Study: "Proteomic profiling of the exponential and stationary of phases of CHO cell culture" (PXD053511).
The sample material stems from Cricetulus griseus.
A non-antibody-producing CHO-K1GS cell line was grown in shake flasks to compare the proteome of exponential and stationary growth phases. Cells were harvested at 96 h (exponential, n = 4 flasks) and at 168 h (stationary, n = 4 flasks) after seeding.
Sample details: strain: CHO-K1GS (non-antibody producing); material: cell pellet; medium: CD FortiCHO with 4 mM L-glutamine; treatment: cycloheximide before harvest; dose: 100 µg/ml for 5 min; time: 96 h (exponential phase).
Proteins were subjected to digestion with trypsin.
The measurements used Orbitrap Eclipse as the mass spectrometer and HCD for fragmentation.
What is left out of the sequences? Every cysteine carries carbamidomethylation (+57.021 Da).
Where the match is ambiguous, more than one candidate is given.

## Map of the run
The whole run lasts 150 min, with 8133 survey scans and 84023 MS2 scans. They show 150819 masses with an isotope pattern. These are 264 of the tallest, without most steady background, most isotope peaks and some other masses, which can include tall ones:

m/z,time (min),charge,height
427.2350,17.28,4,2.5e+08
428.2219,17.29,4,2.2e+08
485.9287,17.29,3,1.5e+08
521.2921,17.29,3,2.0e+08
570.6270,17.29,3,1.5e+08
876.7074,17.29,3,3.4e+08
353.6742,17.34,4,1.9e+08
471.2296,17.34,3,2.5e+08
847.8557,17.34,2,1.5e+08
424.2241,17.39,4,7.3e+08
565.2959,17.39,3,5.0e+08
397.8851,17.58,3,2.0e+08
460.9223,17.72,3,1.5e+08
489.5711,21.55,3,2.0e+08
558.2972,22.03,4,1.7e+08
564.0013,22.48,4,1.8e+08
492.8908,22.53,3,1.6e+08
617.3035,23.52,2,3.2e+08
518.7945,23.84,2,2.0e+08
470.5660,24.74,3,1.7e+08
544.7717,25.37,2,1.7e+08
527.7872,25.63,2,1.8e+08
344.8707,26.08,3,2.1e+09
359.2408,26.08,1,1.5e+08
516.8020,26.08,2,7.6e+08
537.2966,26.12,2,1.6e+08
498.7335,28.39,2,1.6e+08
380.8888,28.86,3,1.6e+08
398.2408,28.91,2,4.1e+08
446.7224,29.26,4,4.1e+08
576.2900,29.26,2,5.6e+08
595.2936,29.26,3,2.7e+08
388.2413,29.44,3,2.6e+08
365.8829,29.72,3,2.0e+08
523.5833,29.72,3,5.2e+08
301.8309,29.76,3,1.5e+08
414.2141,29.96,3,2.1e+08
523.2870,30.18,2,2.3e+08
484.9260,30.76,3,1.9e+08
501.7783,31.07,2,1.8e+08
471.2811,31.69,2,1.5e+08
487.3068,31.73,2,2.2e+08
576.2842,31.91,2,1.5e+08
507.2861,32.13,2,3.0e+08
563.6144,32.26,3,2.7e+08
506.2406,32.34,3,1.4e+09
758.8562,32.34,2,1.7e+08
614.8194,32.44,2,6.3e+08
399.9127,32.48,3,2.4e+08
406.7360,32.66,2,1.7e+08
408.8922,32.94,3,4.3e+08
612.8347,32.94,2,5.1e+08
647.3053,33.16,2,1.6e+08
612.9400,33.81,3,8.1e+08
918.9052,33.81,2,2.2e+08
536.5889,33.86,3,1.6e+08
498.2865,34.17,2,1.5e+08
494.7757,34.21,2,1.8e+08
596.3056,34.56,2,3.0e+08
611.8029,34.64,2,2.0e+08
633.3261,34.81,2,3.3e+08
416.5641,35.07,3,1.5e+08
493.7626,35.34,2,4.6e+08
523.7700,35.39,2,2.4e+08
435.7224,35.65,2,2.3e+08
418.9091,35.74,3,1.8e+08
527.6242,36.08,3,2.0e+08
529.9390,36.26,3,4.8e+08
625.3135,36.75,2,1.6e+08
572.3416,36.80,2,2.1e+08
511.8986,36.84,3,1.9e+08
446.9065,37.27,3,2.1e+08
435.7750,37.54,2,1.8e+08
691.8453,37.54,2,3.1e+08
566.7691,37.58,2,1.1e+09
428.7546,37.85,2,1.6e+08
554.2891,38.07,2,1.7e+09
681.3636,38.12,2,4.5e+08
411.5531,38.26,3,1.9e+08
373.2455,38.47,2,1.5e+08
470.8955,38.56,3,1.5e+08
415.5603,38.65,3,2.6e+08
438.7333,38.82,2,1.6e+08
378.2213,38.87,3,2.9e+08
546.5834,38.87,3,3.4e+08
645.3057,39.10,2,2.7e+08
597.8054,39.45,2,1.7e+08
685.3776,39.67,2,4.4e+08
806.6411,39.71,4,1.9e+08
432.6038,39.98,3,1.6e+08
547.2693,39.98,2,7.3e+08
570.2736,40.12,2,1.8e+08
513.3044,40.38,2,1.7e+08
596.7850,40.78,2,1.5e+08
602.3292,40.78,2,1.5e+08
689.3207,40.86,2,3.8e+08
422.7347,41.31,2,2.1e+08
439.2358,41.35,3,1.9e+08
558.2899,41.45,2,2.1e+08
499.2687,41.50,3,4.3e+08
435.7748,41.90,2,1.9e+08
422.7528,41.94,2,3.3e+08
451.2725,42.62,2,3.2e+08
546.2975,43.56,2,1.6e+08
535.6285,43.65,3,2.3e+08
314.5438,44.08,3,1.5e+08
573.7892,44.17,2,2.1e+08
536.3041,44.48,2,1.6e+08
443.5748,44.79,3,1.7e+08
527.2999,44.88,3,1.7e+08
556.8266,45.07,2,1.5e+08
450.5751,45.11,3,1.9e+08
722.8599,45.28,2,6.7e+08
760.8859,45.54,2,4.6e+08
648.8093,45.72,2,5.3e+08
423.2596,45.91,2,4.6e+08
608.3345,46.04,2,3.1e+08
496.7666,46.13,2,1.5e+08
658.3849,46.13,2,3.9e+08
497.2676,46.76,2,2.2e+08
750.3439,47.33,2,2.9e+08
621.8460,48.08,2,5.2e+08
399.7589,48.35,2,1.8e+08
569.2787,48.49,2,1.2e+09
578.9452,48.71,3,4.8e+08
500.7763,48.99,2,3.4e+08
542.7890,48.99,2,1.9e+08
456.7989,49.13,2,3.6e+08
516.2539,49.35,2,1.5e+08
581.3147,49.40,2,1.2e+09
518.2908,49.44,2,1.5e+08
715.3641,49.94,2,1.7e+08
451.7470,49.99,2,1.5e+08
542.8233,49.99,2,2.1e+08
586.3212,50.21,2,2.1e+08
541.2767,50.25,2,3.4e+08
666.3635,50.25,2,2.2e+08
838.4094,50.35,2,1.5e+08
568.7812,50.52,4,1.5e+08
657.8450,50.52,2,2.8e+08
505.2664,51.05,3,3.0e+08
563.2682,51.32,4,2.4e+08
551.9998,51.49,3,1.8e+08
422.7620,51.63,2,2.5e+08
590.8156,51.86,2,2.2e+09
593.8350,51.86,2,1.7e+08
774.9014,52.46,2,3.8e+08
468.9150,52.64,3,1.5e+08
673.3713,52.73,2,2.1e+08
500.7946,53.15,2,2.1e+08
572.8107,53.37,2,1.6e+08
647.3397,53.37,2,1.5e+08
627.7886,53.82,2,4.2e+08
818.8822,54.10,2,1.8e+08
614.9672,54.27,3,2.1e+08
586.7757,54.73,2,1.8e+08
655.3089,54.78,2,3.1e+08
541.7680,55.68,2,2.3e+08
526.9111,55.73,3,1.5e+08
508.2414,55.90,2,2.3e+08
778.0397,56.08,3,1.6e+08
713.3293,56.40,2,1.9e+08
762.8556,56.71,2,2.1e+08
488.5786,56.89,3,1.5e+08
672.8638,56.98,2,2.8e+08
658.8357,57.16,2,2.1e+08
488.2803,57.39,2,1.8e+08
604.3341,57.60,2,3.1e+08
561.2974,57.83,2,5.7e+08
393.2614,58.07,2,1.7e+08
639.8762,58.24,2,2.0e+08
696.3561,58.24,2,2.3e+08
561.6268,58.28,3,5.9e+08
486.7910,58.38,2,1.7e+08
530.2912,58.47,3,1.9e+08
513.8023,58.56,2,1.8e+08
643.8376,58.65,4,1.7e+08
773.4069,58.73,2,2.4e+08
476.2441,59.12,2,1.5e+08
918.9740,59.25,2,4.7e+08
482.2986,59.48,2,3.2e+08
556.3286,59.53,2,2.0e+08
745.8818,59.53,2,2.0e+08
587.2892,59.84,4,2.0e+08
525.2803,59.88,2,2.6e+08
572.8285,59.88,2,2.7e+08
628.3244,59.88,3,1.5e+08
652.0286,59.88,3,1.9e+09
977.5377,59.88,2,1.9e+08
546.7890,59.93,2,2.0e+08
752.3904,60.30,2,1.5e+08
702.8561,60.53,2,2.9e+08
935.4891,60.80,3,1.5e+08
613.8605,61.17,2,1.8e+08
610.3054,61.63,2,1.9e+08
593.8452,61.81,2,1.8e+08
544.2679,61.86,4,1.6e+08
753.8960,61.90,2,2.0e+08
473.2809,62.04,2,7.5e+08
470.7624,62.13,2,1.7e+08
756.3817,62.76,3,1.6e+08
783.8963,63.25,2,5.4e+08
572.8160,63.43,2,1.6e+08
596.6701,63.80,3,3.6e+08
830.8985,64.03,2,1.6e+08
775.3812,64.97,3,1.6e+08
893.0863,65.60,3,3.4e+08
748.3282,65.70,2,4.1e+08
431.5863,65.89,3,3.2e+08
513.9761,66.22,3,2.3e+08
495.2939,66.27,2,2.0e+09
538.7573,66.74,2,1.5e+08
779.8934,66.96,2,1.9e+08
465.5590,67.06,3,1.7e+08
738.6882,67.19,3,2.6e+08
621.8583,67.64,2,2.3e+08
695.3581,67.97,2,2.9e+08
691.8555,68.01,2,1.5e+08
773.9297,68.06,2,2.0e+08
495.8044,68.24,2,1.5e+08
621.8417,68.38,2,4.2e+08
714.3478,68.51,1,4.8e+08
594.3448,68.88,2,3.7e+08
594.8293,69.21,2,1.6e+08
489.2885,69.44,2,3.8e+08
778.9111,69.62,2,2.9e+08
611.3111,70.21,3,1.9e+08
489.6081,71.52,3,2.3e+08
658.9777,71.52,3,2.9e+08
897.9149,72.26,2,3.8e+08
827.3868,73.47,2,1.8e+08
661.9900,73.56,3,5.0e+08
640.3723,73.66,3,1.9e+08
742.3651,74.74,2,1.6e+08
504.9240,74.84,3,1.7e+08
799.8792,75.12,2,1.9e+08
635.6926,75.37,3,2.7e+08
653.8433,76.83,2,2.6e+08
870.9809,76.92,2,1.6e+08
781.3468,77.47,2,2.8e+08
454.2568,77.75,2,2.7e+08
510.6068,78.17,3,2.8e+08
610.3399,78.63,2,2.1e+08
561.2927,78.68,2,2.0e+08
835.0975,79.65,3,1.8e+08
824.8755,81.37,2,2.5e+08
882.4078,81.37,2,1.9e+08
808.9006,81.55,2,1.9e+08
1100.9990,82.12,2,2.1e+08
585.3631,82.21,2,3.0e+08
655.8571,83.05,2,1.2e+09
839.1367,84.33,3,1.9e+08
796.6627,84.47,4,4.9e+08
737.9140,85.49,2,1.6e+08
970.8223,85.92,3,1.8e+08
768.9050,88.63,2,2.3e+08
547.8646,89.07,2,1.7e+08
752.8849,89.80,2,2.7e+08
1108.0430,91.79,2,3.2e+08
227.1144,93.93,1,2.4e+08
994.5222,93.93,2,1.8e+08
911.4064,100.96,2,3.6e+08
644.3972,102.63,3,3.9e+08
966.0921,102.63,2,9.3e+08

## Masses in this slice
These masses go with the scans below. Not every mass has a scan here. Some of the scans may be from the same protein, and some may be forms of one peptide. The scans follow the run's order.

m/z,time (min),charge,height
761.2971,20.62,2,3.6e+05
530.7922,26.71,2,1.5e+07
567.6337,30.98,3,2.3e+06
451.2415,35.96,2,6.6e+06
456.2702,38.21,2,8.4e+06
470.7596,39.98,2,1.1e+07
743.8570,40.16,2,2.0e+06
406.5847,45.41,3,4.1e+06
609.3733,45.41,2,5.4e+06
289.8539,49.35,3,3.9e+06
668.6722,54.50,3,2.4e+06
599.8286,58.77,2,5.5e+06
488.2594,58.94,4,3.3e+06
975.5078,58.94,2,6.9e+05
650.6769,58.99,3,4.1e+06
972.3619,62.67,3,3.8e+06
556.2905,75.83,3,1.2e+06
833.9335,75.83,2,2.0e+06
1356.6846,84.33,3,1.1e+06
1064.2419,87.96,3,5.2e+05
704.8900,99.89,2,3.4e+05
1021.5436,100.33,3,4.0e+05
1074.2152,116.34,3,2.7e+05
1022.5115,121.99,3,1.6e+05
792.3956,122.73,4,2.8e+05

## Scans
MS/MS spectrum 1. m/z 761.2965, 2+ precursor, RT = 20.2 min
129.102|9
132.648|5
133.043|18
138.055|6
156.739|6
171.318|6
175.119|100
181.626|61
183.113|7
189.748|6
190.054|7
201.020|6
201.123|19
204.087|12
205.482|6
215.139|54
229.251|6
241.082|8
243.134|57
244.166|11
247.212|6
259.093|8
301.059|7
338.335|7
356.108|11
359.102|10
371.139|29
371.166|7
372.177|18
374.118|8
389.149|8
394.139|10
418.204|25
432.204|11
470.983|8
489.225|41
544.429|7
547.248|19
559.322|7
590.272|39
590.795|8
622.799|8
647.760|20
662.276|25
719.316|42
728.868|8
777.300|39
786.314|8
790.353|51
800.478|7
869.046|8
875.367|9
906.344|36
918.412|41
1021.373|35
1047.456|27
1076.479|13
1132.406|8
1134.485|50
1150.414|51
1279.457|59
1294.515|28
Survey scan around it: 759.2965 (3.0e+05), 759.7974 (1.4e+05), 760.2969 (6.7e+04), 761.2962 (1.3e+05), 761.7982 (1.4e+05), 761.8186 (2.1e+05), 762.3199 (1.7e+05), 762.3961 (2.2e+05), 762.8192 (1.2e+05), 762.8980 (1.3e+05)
Peak identities:
175.119: y1 +R
418.204: y4 +GGE
547.248: y5 +E
662.276: y6 +D
777.300: y7 +D
906.344: y8 +E
1021.373: y9 +D
1150.414: y10 +E
1279.457: y11 +E
243.134: b2 +LE
372.177: b3 +E
1132.406: y10-18
215.139: a2
241.082: internal-EE-18
259.093: internal-EE
356.108: internal-EED-18
374.118: internal-EED
Best candidate: LEEEDEDDEGGER
Reliability: firm, 99%
Likely also present: EVCSEQAETGPCR (2+, m/z 761.82): b3 389.149, y3 432.204, y4 489.225, y5 590.272, y6 719.316, y7 790.353, y8 918.412, y9 1047.456, y10 1134.485, y11 1294.515

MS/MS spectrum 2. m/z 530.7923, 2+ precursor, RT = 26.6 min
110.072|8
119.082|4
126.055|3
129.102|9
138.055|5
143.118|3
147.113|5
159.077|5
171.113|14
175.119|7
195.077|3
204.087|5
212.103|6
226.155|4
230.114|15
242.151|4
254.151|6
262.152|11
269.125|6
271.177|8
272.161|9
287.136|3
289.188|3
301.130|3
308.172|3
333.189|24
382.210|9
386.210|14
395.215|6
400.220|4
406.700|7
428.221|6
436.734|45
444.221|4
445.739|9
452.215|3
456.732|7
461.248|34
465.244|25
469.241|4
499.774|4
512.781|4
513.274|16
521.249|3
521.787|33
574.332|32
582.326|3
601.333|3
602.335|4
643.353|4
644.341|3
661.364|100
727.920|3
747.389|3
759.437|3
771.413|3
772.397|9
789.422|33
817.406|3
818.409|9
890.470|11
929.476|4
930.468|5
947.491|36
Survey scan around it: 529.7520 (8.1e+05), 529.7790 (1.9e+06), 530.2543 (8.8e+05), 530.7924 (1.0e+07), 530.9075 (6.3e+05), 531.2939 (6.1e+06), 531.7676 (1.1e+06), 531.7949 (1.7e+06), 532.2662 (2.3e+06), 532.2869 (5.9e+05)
Peak identities:
175.119: y1 +R
262.152: y2 +S
333.189: y3 +A
461.248: y4 +Q
574.332: y5 +L
661.364: y6 +S
789.422: y7 +Q
395.215: y7(2+)
890.470: y8 +T
445.739: y8(2+)
947.491: y9 +G
171.113: b2 +LG
272.161: b3 +T
400.220: b4 +Q
444.221: y4-17
643.353: y6-18
644.341: y6-17
771.413: y7-18
772.397: y7-17
386.210: y7-18(2+)
436.734: y8-18(2+)
929.476: y9-18
930.468: y9-17
465.244: y9-18(2+)
254.151: b3-18
382.210: b4-18
469.241: b5-18
582.326: b6-18
143.118: a2
521.787: p-18(2+)
159.077: internal-GT
212.103: internal-TQ-18
230.114: internal-TQ
242.151: internal-LQ
269.125: internal-GTQ-18
287.136: internal-GTQ
Best candidate: LGTQSLQASR
Reliability: firm, 99%

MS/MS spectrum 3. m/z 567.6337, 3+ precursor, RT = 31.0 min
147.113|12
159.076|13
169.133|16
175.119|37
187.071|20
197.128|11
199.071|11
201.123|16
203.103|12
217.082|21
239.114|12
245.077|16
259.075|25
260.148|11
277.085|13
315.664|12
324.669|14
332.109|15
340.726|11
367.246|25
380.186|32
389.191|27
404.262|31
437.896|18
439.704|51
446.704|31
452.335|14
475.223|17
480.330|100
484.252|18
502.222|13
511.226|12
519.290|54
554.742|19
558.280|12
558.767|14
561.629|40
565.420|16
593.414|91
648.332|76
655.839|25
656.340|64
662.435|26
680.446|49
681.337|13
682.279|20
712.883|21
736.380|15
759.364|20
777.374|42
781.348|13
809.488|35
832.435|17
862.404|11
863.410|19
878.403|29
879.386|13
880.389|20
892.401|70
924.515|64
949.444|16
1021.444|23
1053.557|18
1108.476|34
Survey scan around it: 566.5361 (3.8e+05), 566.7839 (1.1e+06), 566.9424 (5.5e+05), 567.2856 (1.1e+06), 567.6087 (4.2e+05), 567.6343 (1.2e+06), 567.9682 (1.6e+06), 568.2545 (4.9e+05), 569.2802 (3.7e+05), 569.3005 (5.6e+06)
Peak identities:
175.119: y1 +R
404.262: y3 +TK
519.290: y4 +D
260.148: y4(2+)
648.332: y5 +E
324.669: y5(2+)
777.374: y6 +E
389.191: y6(2+)
892.401: y7 +D
446.704: y7(2+)
1021.444: y8 +E
511.226: y8(2+)
1108.476: y9 +S
554.742: y9(2+)
367.246: b3 +RPL
480.330: b4 +L
593.414: b5 +L
680.446: b6 +S
340.726: b6(2+)
809.488: b7 +E
924.515: b8 +D
1053.557: b9 +E
315.664: y5-18(2+)
759.364: y6-18
380.186: y6-18(2+)
502.222: y8-18(2+)
662.435: b6-18
452.335: a4
565.420: a5
561.629: p-18(3+)
199.071: internal-SE-18
201.123: internal-LS
217.082: internal-SE
245.077: internal-ED
332.109: internal-SED
Best candidate: RPLLLSEDEEDTKR
Reliability: firm, 99%

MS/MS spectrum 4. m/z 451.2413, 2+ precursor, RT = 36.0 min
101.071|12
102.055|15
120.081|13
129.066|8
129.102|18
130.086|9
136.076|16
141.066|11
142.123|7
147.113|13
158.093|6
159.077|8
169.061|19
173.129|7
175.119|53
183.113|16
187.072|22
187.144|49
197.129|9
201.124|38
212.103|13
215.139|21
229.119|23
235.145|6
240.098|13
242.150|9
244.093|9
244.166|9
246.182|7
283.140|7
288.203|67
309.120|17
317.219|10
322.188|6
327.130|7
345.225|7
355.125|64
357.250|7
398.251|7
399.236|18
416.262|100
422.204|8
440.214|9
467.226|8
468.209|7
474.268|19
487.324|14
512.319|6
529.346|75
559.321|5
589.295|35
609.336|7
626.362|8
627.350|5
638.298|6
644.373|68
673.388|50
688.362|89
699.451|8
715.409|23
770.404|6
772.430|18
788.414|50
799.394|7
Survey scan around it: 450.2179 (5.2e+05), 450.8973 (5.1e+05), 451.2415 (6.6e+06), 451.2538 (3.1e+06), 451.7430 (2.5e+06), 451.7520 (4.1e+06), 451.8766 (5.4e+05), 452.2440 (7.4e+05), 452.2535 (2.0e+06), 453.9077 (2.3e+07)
Peak identities:
175.119: y1 +R
288.203: y2 +L
416.262: y3 +Q
529.346: y4 +L
644.373: y5 +D
715.409: y6 +A
772.430: y7 +G
187.072: b2 +EG
158.093: y1-17
398.251: y3-18
399.236: y3-17
512.319: y4-17
626.362: y5-18
627.350: y5-17
169.061: b2-18
240.098: b3-18
355.125: b4-18
468.209: b5-18
102.055: a1
159.077: a2
129.066: internal-GA
201.124: internal-DL-28
229.119: internal-DL
242.150: internal-LQ
244.093: internal-GAD
101.071: immonium Q
Best candidate: EGADLQLR
Reliability: firm, 99%

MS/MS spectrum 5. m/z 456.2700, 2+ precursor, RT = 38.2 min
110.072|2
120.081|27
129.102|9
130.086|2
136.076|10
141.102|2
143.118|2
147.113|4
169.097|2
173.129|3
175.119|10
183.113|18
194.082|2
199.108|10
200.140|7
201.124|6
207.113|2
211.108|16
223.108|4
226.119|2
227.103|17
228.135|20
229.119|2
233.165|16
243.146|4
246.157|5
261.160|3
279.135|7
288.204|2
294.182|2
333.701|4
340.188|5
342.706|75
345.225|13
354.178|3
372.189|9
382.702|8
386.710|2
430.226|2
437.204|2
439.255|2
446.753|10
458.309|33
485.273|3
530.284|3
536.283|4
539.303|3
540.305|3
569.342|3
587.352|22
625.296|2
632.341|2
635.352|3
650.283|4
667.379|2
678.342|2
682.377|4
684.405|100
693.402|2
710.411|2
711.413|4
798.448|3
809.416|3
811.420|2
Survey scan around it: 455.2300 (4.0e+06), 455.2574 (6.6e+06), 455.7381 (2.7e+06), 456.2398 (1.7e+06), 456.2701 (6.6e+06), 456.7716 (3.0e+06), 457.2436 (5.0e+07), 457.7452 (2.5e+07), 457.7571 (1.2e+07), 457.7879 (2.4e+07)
Peak identities:
175.119: y1 +R
246.157: y2 +A
345.225: y3 +V
458.309: y4 +I
587.352: y5 +E
294.182: y5(2+)
684.405: y6 +P
342.706: y6(2+)
798.448: y7 +N
228.135: b2 +LN
569.342: y5-18
667.379: y6-17
333.701: y6-18(2+)
211.108: b2-17
437.204: b4-17
200.140: a2
199.108: internal-PE-28
227.103: internal-PE
340.188: internal-PEI
439.255: internal-PEIV
Best candidate: LNPEIVAR
Reliability: firm, 99%

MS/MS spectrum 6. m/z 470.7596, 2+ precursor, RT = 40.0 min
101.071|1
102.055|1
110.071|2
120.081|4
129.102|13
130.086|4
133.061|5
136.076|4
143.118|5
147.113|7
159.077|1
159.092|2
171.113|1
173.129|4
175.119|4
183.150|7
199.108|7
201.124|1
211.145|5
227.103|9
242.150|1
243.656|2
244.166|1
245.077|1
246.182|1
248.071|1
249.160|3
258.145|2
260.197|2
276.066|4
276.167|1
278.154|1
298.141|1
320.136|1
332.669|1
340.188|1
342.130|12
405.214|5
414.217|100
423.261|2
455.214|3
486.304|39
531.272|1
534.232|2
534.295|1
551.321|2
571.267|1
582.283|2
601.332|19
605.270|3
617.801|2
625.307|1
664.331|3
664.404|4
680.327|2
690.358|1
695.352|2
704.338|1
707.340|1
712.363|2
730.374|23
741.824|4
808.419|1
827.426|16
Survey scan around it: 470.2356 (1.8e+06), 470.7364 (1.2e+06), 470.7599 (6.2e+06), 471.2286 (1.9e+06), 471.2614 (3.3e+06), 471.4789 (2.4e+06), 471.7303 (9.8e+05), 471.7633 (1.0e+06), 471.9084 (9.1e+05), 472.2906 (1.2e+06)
Peak identities:
175.119: y1 +R
276.167: y2 +T
486.304: y4 +PI
243.656: y4(2+)
601.332: y5 +D
730.374: y6 +E
827.426: y7 +P
414.217: y7(2+)
211.145: b2 +LP
340.188: b3 +E
455.214: b4 +D
712.363: y6-18
405.214: y7-18(2+)
183.150: a2
199.108: internal-PE-28
227.103: internal-PE
245.077: internal-ED
342.130: internal-PED
102.055: immonium E
Best candidate: LPEDPITR
Reliability: firm, 99%

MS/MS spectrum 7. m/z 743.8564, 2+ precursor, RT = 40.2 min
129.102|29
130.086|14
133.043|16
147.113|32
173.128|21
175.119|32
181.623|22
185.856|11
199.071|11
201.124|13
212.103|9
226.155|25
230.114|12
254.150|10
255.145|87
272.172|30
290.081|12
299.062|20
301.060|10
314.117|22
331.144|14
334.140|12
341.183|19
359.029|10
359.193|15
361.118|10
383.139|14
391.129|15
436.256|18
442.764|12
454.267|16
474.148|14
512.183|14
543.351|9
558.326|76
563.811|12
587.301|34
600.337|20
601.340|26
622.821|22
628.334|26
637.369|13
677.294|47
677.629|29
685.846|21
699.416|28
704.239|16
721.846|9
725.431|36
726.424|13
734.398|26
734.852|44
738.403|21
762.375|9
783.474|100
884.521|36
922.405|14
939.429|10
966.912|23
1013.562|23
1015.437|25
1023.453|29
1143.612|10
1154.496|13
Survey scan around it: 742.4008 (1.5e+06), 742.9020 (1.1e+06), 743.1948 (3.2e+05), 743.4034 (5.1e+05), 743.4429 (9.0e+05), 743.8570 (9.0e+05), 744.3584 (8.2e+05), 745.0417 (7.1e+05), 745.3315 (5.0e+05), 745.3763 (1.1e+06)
Peak identities:
175.119: y1 +R
272.172: y2 +P
1015.437: b9
255.145: y2-17
601.340: y5-18
734.852: p-18(2+)
133.043: immonium C(cam)
Best candidate: VASDSCFTFSIPR
Reliability: speculative, 25%
Not ruled out: other - fair, 75%

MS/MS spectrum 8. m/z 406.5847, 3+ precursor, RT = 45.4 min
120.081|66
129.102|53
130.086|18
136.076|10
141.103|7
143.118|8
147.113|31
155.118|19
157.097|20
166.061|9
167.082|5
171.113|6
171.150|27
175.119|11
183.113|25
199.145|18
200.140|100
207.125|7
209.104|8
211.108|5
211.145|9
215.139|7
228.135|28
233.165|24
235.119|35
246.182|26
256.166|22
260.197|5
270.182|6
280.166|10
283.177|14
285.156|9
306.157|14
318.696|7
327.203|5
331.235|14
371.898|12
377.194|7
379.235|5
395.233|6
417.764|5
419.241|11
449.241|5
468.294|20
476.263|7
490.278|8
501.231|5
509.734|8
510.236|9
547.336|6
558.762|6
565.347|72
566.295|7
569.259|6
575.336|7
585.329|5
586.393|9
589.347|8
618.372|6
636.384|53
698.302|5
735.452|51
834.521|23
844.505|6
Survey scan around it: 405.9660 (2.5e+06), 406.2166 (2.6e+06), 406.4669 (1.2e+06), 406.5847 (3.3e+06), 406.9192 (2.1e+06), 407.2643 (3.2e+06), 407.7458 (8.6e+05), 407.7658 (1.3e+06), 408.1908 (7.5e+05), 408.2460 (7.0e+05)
Peak identities:
147.113: y1 +K
260.197: y2 +L
331.235: y3 +A
468.294: y4 +H
565.347: y5 +P
283.177: y5(2+)
636.384: y6 +A
318.696: y6(2+)
735.452: y7 +V
834.521: y8 +V
417.764: y8(2+)
228.135: b2 +NL
285.156: b3 +G
129.102: y1-18
130.086: y1-17
211.108: b2-17
200.140: a2
143.118: internal-LG-28
157.097: internal-GV
171.113: internal-LG
171.150: internal-VV-28
199.145: internal-VV
207.125: internal-PH-28
209.104: internal-HA
235.119: internal-PH
256.166: internal-GVV
270.182: internal-LGV
306.157: internal-APH
377.194: internal-APHA
419.241: internal-PHAL
Best candidate: NLGVVVAPHALK
Reliability: firm, 99%

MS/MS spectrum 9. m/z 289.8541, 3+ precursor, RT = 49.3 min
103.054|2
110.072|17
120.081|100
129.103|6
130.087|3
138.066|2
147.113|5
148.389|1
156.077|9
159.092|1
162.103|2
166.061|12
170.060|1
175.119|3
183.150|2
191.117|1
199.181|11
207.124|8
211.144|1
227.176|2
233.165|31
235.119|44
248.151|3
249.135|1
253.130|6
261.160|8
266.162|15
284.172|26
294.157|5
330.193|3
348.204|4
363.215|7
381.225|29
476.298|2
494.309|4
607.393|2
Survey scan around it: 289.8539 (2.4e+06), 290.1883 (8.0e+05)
Peak identities:
147.113: y1 +K
284.172: y2 +H
381.225: y3 +P
191.117: y3(2+)
494.309: y4 +L
607.393: y5 +L
261.160: b2 +LF
129.103: y1-18
130.087: y1-17
266.162: y2-18
363.215: y3-18
476.298: y4-18
233.165: a2
183.150: internal-LP-28
199.181: internal-LL-28
207.124: internal-PH-28
211.144: internal-LP
227.176: internal-LL
235.119: internal-PH
348.204: internal-LPH
110.072: immonium H
120.081: immonium F
Best candidate: LFLLPHK
Reliability: firm, 99%

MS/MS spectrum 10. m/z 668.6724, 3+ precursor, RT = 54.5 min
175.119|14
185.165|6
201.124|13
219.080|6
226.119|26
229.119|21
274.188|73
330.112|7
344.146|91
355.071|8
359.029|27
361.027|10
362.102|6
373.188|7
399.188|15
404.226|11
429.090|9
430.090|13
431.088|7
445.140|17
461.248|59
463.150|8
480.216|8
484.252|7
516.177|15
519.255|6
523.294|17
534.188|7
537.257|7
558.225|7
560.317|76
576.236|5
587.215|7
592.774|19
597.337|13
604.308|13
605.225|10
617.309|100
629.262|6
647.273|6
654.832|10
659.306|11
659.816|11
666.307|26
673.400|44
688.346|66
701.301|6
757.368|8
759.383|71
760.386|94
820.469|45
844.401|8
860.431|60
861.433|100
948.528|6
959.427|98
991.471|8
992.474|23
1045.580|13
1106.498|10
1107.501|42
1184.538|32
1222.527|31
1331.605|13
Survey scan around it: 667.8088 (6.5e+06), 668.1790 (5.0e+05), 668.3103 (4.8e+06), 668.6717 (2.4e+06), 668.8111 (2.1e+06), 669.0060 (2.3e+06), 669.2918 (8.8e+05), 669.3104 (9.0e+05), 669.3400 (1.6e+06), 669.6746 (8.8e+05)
Peak identities:
175.119: y1 +R
404.226: y4 +GAT
461.248: y5 +G
560.317: y6 +V
673.400: y7 +I
820.469: y8 +F
948.528: y9 +Q
1045.580: y10 +P
523.294: y10(2+)
484.252: b4
597.337: b5 +I
757.368: b6 +C
844.401: b7 +S
959.427: b8 +D
480.216: b8(2+)
1184.538: b10 +PQ
592.774: b10(2+)
1331.605: b11 +F
666.307: b11(2+)
373.188: internal-PQF
Best candidate: RPTEICSDPQFIVGGATR
Reliability: firm, 99%
Likely also present: IDDMTAAPMDVR (2+, m/z 667.81): b2 229.119, y2 274.188, b3 344.146, b5 576.236, y5 617.309, b6 647.273, y6 688.346, y7 759.383, y8 860.431, y9 991.471, y10 1106.498

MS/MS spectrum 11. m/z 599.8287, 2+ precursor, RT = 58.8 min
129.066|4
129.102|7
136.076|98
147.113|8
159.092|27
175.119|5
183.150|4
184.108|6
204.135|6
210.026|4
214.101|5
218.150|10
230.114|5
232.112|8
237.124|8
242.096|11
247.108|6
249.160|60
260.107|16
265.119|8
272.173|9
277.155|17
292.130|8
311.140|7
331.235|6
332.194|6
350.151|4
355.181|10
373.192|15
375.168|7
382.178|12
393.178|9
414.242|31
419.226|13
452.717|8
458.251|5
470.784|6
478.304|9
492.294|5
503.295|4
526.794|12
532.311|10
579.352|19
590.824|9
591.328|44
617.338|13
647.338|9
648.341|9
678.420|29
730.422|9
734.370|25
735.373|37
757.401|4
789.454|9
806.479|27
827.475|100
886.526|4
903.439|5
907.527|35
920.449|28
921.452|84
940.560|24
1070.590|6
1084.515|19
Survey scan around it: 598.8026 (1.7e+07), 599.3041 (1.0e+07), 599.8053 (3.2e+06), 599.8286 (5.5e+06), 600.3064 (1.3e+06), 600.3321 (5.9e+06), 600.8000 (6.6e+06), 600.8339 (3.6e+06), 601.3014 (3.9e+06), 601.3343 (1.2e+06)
Peak identities:
147.113: y1 +K
218.150: y2 +A
331.235: y3 +L
478.304: y4 +F
579.352: y5 +T
678.420: y6 +V
806.479: y7 +Q
907.527: y8 +T
1070.590: y9 +Y
129.066: b2 +GA
292.130: b3 +Y
393.178: b4 +T
129.102: y1-18
789.454: y7-17
526.794: y9-18(2+)
375.168: b4-18
590.824: p-18(2+)
136.076: immonium Y
Best candidate: GAYTQVTFLAK
Reliability: firm, 99%
Likely also present: IYWSDLSQGK (2+, m/z 598.80): y2 204.135, b2 277.155, y3 332.194, y4 419.226, y5 532.311, y6 647.338, y7 734.370, y8 920.449

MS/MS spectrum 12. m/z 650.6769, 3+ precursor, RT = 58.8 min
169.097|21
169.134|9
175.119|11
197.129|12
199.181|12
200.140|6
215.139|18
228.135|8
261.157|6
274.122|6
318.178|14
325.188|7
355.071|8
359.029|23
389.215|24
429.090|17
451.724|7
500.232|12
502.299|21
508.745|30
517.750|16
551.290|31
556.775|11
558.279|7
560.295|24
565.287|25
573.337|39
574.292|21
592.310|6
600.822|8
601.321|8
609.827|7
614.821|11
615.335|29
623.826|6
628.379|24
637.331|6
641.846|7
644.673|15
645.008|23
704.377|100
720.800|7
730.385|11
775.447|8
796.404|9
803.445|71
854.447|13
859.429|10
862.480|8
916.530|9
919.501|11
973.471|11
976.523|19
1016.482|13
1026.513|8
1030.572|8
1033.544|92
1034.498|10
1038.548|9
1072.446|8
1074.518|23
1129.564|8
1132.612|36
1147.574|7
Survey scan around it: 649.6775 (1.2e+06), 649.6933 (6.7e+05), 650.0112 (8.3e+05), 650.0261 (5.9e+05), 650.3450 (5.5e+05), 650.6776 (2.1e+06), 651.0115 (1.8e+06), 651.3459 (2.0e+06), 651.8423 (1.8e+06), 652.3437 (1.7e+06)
Peak identities:
261.157: y2 +NK
318.178: y3 +G
389.215: y4 +A
502.299: y5 +I
573.337: y6 +A
704.377: y7 +M
803.445: y8 +V
916.530: y9 +I
1030.572: y10 +N
854.447: y16(2+)
637.331: b5
1034.498: b9
517.750: b9(2+)
1147.574: b10 +I
574.292: b10(2+)
623.826: b11(2+) +V
451.724: b8-18(2+)
1016.482: b9-18
508.745: b9-18(2+)
1129.564: b10-18
565.287: b10-18(2+)
614.821: b11-18(2+)
215.139: a2
644.673: p-18(3+)
200.140: internal-NI-28
228.135: internal-NI
645.008: p-18(3+) M+1
Best candidate: ELKEHGPENIVMAIAGNK
Reliability: firm, 99%

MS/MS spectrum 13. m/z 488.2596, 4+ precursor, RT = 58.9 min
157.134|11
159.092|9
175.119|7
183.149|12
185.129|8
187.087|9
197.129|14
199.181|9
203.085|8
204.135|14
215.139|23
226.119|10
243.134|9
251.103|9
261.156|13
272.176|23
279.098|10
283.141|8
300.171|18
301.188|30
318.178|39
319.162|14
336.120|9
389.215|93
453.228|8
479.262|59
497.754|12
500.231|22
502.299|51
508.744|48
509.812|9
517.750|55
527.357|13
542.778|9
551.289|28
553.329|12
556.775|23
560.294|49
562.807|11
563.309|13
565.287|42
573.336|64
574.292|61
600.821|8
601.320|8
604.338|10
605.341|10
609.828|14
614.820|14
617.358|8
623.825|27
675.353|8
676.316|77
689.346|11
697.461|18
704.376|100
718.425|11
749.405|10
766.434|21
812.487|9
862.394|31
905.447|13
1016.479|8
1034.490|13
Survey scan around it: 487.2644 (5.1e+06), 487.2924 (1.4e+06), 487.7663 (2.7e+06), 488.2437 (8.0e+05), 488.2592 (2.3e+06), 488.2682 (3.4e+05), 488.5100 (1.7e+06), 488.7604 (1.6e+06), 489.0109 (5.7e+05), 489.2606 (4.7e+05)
Same neutral mass as scan 12, at another charge and at about the same time. Recurring here: that scan's b10(2+), b11(2+), y2, y3, y4, y5, y6 and y7.
Peak identities:
261.156: y2 +NK
318.178: y3 +G
389.215: y4 +A
502.299: y5 +I
573.336: y6 +A
704.376: y7 +M
243.134: b2 +EL
1034.490: b9
517.750: b9(2+)
574.292: b10(2+) +I
623.825: b11(2+) +V
689.346: b12(2+) +M
1016.479: b9-18
508.744: b9-18(2+)
565.287: b10-18(2+)
614.820: b11-18(2+)
215.139: a2
157.134: internal-AI-28
185.129: internal-AI
203.085: internal-MA
Best candidate: ELKEHGPENIVMAIAGNK
Reliability: firm, 99%

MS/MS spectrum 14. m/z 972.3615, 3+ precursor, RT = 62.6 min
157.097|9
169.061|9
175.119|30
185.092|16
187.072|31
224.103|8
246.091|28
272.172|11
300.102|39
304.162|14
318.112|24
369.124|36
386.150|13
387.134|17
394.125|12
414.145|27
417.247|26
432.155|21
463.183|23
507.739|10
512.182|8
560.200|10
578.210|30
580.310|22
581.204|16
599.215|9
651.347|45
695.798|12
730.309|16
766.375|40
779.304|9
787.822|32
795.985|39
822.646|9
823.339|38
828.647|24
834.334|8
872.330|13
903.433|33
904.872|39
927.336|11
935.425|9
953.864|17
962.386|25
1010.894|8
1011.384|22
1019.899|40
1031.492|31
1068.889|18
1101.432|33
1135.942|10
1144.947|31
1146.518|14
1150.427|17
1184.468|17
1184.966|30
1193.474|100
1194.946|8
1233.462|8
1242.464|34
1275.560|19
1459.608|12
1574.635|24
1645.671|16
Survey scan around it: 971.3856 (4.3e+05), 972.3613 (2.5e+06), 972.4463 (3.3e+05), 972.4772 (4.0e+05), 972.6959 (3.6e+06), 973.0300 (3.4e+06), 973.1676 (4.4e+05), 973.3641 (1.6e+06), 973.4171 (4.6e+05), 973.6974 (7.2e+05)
Peak identities:
175.119: y1 +R
304.162: y2 +E
417.247: y3 +L
580.310: y4 +Y
651.347: y5 +A
766.375: y6 +D
903.433: y7 +H
1031.492: y8 +Q
1146.518: y9 +D
1275.560: y10 +E
695.798: y11(2+) +D
872.330: y14(2+) +ADS[Phospho]
953.864: y15(2+) +Y
1011.384: y16(2+) +D
1068.889: y17(2+) +D
1150.427: y18(2+) +Y
1242.464: y20(2+) +PS
187.072: b2 +EG
318.112: b3 +M
432.155: b4 +N
779.304: b7 +PSY
507.739: y8-17(2+)
1459.608: y12-98
730.309: y12-98(2+)
1574.635: y13-98
787.822: y13-98(2+)
1645.671: y14-98
823.339: y14-98(2+)
904.872: y15-98(2+)
962.386: y16-98(2+)
1019.899: y17-98(2+)
1101.432: y18-98(2+)
1144.947: y19-98(2+)
1193.474: y20-98(2+)
1233.462: y20-18(2+)
169.061: b2-18
300.102: b3-18
414.145: b4-18
512.182: b5-17
599.215: b6-17
157.097: internal-PS-28
185.092: internal-PS
246.091: internal-MN
394.125: internal-YDD
463.183: internal-PSYD
578.210: internal-PSYDD
Best candidate: EGMNPSYDDYADS[Phospho]DEDQHDAYLER
Reliability: firm, 99%

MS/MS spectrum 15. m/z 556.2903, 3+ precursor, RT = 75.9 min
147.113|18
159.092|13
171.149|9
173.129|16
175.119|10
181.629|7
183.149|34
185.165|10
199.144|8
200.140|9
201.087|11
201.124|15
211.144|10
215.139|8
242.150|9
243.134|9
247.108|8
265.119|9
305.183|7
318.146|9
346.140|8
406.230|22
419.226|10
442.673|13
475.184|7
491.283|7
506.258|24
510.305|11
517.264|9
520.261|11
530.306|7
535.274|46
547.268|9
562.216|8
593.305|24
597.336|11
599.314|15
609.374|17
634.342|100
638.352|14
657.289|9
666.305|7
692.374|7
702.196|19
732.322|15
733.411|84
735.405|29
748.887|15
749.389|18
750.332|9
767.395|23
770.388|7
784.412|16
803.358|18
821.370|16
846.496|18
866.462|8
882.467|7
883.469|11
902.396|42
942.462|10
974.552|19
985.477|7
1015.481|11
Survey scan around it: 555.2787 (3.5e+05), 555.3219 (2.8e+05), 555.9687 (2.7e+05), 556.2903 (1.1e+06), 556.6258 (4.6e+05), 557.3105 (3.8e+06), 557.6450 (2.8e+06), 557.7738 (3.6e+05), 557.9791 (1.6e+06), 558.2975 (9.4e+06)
Peak identities:
147.113: y1 +K
305.183: y3 +SA
406.230: y4 +T
535.274: y5 +E
634.342: y6 +V
733.411: y7 +V
846.496: y8 +I
974.552: y10 +GA
750.332: b7
821.370: b8 +A
200.140: y2-18
201.124: y2-17
517.264: y5-18
346.140: b3-18
475.184: b4-18
562.216: b5-18
732.322: b7-18
803.358: b8-18
265.119: a2
171.149: internal-VV-28
199.144: internal-VV
201.087: internal-AE
242.150: internal-IGA
Best candidate: EYAESIGAIVVETSAK
Reliability: firm, 99%

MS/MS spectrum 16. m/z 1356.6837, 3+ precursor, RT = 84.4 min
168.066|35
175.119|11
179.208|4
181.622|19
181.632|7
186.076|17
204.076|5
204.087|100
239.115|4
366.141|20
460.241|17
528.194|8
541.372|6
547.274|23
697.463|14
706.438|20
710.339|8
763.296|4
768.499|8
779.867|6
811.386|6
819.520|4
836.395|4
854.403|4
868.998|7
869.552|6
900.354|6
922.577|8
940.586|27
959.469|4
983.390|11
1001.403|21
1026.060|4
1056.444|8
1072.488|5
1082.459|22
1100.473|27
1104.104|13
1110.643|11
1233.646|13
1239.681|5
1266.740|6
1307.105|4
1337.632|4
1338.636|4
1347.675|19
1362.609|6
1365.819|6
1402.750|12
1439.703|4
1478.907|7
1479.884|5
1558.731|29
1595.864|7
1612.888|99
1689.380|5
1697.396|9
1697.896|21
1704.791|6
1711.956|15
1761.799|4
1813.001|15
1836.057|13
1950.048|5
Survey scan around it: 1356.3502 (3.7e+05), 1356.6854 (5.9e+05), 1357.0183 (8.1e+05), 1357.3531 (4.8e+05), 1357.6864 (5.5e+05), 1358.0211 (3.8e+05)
Peak identities:
460.241: y4
547.274: y5 +S
710.339: y6 +Y
811.386: y7 +T
1072.488: y9 +NF
541.372: b5
697.463: b7 +GV
768.499: b8 +A
869.552: b9 +T
940.586: b10 +A
1266.740: b13 +PTQ
1365.819: b14 +V
1478.907: b15 +L
868.998: b18(2+) +SNG
1836.057: b19 +V
1337.632: y12-18
1338.636: y12-17
922.577: b10-18
168.066: HexNAc-2H2O oxonium
186.076: HexNAc-H2O oxonium
204.087: HexNAc oxonium
366.141: HexHexNAc oxonium
528.194: Hex2HexNAc oxonium
1595.864: Y0(2+)
1697.396: Y1(2+)
1697.896: Y1(2+) M+1
Best candidate: KVTVLGVATAPTQVLSNGVPVSNFTYSPESK plus an N-glycan near 876 Da; its composition is open, taking the precursor as the M+1 isotope peak
Reliability: good, 90%

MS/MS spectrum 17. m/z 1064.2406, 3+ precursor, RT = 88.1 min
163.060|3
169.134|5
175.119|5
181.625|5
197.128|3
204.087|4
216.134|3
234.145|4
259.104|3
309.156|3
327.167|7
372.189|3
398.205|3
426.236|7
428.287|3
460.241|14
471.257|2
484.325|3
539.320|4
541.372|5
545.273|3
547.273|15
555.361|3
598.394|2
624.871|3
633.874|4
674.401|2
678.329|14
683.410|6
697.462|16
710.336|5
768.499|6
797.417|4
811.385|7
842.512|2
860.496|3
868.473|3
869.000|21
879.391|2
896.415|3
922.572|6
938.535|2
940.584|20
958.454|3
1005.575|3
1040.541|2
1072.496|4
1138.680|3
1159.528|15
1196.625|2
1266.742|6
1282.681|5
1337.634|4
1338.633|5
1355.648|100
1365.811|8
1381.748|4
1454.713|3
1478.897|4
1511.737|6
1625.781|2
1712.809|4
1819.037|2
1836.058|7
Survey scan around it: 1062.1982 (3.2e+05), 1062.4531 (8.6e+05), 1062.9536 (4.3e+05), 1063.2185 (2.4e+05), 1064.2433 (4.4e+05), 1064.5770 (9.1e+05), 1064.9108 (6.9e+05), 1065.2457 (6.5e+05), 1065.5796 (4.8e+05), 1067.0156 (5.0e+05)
Peak identities:
234.145: y2 +SK
460.241: y4 +PE
547.273: y5 +S
710.336: y6 +Y
811.385: y7 +T
958.454: y8 +F
1072.496: y9 +N
1159.528: y10 +S
1355.648: y12 +PV
678.329: y12(2+)
1454.713: y13 +V
1511.737: y14 +G
1625.781: y15 +N
1712.809: y16 +S
428.287: b4
541.372: b5 +L
598.394: b6 +G
697.462: b7 +V
768.499: b8 +A
940.584: b10 +TA
1138.680: b12 +PT
1266.742: b13 +Q
633.874: b13(2+)
1365.811: b14 +V
683.410: b14(2+)
1478.897: b15 +L
869.000: b18(2+) +SNG
1836.058: b19 +V
216.134: y2-18
1337.634: y12-18
1338.633: y12-17
922.572: b10-18
624.871: b13-18(2+)
674.401: b14-18(2+)
1819.037: b19-17
169.134: internal-VP-28
197.128: internal-VP
259.104: internal-SNG
309.156: internal-PTQ-18
327.167: internal-PTQ
372.189: internal-LSNG
398.205: internal-APTQ
426.236: internal-PTQV
539.320: internal-PTQVL
545.273: internal-PVSNF
Best candidate: KVTVLGVATAPTQVLSNGVPVSNFTYSPESK
Reliability: firm, 99%

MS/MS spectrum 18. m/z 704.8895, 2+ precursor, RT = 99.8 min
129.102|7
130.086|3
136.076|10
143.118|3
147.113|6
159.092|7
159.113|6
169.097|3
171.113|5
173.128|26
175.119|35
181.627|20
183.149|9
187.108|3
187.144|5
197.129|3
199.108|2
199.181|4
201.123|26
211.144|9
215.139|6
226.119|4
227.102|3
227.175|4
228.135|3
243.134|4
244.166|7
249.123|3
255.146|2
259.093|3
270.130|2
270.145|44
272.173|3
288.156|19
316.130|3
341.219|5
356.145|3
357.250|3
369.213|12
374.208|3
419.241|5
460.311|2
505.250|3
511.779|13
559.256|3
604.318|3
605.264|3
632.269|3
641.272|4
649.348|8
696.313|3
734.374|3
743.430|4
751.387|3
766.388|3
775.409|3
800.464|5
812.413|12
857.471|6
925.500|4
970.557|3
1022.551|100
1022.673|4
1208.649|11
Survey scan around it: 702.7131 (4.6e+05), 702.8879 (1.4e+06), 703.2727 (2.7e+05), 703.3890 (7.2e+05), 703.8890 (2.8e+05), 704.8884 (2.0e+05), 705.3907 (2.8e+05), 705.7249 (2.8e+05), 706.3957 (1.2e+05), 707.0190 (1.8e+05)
Peak identities:
175.119: y1 +R
272.173: y2 +P
419.241: y3 +F
649.348: y5 +MV
812.413: y6 +Y
925.500: y7 +L
1022.551: y8 +P
511.779: y8(2+)
1208.649: y10 +SV
201.123: b2 +SL
288.156: b3 +S
255.146: y2-17
270.145: b3-18
369.213: b4-18
173.128: a2
159.113: internal-SV-28
169.097: internal-SV-18
183.149: internal-PL-28
187.108: internal-SV
197.129: internal-VP
211.144: internal-PL
374.208: internal-PLY
505.250: internal-PLYM
604.318: internal-PLYMV
751.387: internal-PLYMVF
136.076: immonium Y
Best candidate: SLSVPLYMVFPR
Reliability: firm, 99%

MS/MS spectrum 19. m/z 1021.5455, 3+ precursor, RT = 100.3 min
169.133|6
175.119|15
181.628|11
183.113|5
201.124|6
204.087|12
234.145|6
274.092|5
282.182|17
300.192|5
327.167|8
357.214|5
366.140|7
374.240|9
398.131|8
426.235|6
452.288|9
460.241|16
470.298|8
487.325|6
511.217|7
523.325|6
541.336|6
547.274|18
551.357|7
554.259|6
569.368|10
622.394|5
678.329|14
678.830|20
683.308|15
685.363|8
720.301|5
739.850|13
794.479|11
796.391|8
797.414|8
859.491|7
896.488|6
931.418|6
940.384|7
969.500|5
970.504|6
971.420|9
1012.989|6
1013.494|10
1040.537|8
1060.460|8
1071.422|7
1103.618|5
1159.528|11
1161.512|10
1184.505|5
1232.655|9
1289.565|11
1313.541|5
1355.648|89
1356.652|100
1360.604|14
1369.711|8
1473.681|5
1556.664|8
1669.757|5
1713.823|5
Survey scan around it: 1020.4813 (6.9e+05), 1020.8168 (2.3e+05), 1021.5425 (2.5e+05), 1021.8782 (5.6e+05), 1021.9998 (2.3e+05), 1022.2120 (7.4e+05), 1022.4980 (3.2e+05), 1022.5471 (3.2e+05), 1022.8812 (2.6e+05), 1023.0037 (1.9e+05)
Against scan 17, this peptide measures about 128.09 Da lighter. The peaks in common include scan 17's y2, y4, y5, y10, y12 and y12(2+). Moved by the same mass: scan 17's b6 to 470.298 (b5 here), b7 to 569.368 (b6 here).
Peak identities:
234.145: y2 +SK
460.241: y4 +PE
547.274: y5 +S
1159.528: y10
1355.648: y12 +PV
678.329: y12(2+)
201.124: b2 +VT
300.192: b3 +V
470.298: b5 +LG
569.368: b6 +V
183.113: b2-18
282.182: b3-18
452.288: b5-18
551.357: b6-18
622.394: b7-18
794.479: b9-18
327.167: internal-PTQ
426.235: internal-PTQV
678.830: y12(2+) M+1
1356.652: y12 M+1
Best candidate: VTVLGVATAPTQVLSNGVPVSNFTYSPESK
Reliability: good, 90%

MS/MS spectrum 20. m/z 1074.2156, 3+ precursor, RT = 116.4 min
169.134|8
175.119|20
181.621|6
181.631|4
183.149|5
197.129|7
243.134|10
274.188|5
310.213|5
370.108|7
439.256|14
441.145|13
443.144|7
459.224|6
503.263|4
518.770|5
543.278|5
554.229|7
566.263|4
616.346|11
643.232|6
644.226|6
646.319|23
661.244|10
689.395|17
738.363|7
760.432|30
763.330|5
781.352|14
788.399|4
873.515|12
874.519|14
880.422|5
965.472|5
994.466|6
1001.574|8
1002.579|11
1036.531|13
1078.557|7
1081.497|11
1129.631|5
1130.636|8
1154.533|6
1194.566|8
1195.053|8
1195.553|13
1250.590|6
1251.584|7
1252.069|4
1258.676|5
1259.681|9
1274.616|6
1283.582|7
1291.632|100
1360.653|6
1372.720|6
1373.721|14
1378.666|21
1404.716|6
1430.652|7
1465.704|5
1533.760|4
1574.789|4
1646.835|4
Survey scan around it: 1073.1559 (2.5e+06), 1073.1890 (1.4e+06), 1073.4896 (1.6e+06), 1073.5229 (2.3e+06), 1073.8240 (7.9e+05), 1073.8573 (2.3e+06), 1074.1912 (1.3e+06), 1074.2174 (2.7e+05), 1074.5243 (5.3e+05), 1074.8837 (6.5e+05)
Peak identities:
566.263: y5
781.352: y7 +SQ
880.422: y8 +V
994.466: y9 +N
1081.497: y10 +S
1291.632: y12 +PL
646.319: y12(2+)
1404.716: y13 +I
1533.760: y14 +E
1646.835: y15 +L
503.263: b5
616.346: b6 +L
965.472: b9 +SFD
1078.557: b10 +I
1378.666: b13 +GDQ
1574.789: b15 +PV
1274.616: y12-17
1360.653: b13-18
169.134: internal-PV-28
197.129: internal-PV
243.134: internal-LE
310.213: internal-PVL
439.256: internal-PVLE
Best candidate: FGGQLLSFDIGDQPVLEIPLSNVSQCTTGK
Reliability: firm, 99%
Likely also present: EDSSNQPVFDWIEANLNEQQIASNTLVR (3+, m/z 1073.19): y1 175.119, y2 274.188, b6 661.244, y6 689.395, y7 760.432, y8 873.515, y9 1001.574, y10 1129.631, y11 1258.676, y12 1372.720

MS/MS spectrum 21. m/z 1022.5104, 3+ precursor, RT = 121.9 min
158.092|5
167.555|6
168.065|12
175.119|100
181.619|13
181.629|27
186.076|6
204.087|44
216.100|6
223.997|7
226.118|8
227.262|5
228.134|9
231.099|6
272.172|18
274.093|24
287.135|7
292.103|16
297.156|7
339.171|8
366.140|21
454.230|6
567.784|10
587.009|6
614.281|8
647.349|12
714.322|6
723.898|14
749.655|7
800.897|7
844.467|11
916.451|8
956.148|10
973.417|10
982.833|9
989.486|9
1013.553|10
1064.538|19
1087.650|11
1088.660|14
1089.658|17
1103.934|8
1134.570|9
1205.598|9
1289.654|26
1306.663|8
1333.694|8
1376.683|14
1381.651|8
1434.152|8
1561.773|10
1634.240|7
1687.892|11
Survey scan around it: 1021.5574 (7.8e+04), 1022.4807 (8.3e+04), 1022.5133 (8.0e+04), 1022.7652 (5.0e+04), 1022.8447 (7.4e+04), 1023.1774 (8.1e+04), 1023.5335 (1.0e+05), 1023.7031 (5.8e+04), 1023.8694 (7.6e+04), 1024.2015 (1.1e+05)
Peak identities:
1064.538: y9
1289.654: y11 +PQ
1376.683: y12 +S
216.100: b2 +SQ
287.135: b3 +A
916.451: b9
1134.570: b11 +FA
1205.598: b12 +A
1561.773: b16
Best candidate: SQAAM[Oxidation]LVQAFAAVEAGQSPQAWLSMLTDK
Reliability: good, 90%

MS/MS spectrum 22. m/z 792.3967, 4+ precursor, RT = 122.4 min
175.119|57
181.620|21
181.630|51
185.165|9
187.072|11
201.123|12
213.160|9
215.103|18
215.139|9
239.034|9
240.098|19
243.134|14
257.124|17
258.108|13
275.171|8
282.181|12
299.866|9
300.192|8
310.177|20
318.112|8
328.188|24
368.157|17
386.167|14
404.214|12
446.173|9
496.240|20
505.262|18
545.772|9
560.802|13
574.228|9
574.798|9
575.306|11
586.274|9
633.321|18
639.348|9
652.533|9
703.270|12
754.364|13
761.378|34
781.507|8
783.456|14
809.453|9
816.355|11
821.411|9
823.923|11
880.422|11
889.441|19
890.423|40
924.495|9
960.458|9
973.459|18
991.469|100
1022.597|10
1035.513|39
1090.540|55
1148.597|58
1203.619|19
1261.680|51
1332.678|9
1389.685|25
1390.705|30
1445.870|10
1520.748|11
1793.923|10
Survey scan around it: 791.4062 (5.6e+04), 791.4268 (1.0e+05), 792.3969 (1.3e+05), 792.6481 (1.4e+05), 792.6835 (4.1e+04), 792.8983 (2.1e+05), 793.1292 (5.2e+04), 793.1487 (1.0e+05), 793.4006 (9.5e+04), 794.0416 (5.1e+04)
Peak identities:
275.171: y2 +QK
404.214: y3 +E
505.262: y4 +T
633.321: y5 +Q
761.378: y6 +Q
890.423: y7 +E
991.469: y8 +T
496.240: y8(2+)
1090.540: y9 +V
545.772: y9(2+)
1203.619: y10 +I
1332.678: y11 +E
1389.685: y12 +G
215.103: b2 +[Acetyl]-AT
328.188: b3 +I
586.274: b5 +EE
1035.513: b9
1148.597: b10 +I
574.798: b10(2+)
1261.680: b11 +I
823.923: b14(2+) +EQQ
889.441: b15(2+) +M
973.459: y8-18
310.177: b3-18
300.192: a3
185.165: internal-IV-28
187.072: internal-GE
201.123: internal-VT
213.160: internal-IV
215.139: internal-TI
240.098: internal-EQ-18
243.134: internal-IE
257.124: internal-QQ
258.108: internal-EQ
318.112: internal-MGE
368.157: internal-EQQ-18
386.167: internal-EQQ
446.173: internal-QMGE
Best candidate: [Acetyl]-ATIEEIAHQIIEQQMGEIVTEQQTEQK
Reliability: firm, 99%

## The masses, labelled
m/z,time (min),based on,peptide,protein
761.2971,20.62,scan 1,LEEEDEDDEGGER,Capn2
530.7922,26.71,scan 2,LGTQSLQASR,Rab31
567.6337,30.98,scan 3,RPLLLSEDEEDTKR,Eukaryotic translation initiation factor 3 subunit C (A0A9J7FLA0)
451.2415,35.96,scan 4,EGADLQLR,Lysosomal alpha-glucosidase (A0A8C2QK49)
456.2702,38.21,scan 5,LNPEIVAR,Mrpl9
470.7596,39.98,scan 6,LPEDPITR,Mrpl9
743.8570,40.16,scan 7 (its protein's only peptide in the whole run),VASDSCFTFSIPR (only a guess),"Disintegrin and metalloproteinase domain-containing protein 8 (G3IAM7), if the peptide is right (rests on one peptide)"
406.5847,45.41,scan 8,NLGVVVAPHALK,Mrpl9
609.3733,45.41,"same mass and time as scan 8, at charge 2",NLGVVVAPHALK,Mrpl9
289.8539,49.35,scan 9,LFLLPHK,Ssrp1
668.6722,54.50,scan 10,RPTEICSDPQFIVGGATR,Capn2
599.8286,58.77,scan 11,GAYTQVTFLAK,Lysosomal alpha-glucosidase (A0A8C2QK49)
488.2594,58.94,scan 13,ELKEHGPENIVMAIAGNK,Rab31
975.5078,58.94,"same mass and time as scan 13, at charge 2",ELKEHGPENIVMAIAGNK,Rab31
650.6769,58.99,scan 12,ELKEHGPENIVMAIAGNK,Rab31
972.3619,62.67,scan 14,EGMNPSYDDYADS[Phospho]DEDQHDAYLER,Ssrp1
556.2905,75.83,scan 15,EYAESIGAIVVETSAK,Rab31
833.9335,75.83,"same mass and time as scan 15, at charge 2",EYAESIGAIVVETSAK,Rab31
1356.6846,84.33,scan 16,"KVTVLGVATAPTQVLSNGVPVSNFTYSPESK carrying about 876 Da of N-glycan of unsettled composition, taking the precursor as the M+1 isotope peak",Lysosomal alpha-glucosidase (A0A8C2QK49)
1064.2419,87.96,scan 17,KVTVLGVATAPTQVLSNGVPVSNFTYSPESK,Lysosomal alpha-glucosidase (A0A8C2QK49)
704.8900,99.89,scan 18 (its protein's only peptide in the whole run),SLSVPLYMVFPR,Vps26c (rests on one peptide)
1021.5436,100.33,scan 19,VTVLGVATAPTQVLSNGVPVSNFTYSPESK,Lysosomal alpha-glucosidase (A0A8C2QK49)
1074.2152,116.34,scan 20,FGGQLLSFDIGDQPVLEIPLSNVSQCTTGK,Ssrp1
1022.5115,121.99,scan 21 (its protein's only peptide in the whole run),SQAAM[Oxidation]LVQAFAAVEAGQSPQAWLSMLTDK,Envelope glycoprotein (G3HN57) (rests on one peptide)
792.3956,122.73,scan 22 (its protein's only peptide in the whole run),[Acetyl]-ATIEEIAHQIIEQQMGEIVTEQQTEQK,Nr2c1 (rests on one peptide)

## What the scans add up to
- Scans 1 and 10: 2 peptides of Calpain-2 catalytic subunit (Capn2, A0A8C2N0P3). These scans cover residues 77-94 and 391-403 of its 705 residues.
- Scans 2, 12, 13 and 15: 3 peptides of Ras-related protein Rab-31 isoform X6 (Rab31, A0A9J7FCD6). These scans cover residues 103-120, 136-151 and 183-192 of its 195 residues.
- Scans 4, 11, 16, 17 and 19: 4 peptides of Lysosomal alpha-glucosidase (A0A8C2QK49). These scans cover residues 870-880 and 894-932 of its 951 residues.
- Scans 5, 6 and 8: 3 peptides of Large ribosomal subunit protein bL9m (Mrpl9, A0A8C2MID4). These scans cover residues 181-188 and 193-212 of its 265 residues.
- Scans 9, 14 and 20: 3 peptides of FACT complex subunit SSRP1 (Ssrp1, G3HRJ1). These scans cover residues 114-143, 242-248 and 432-455 of its 709 residues.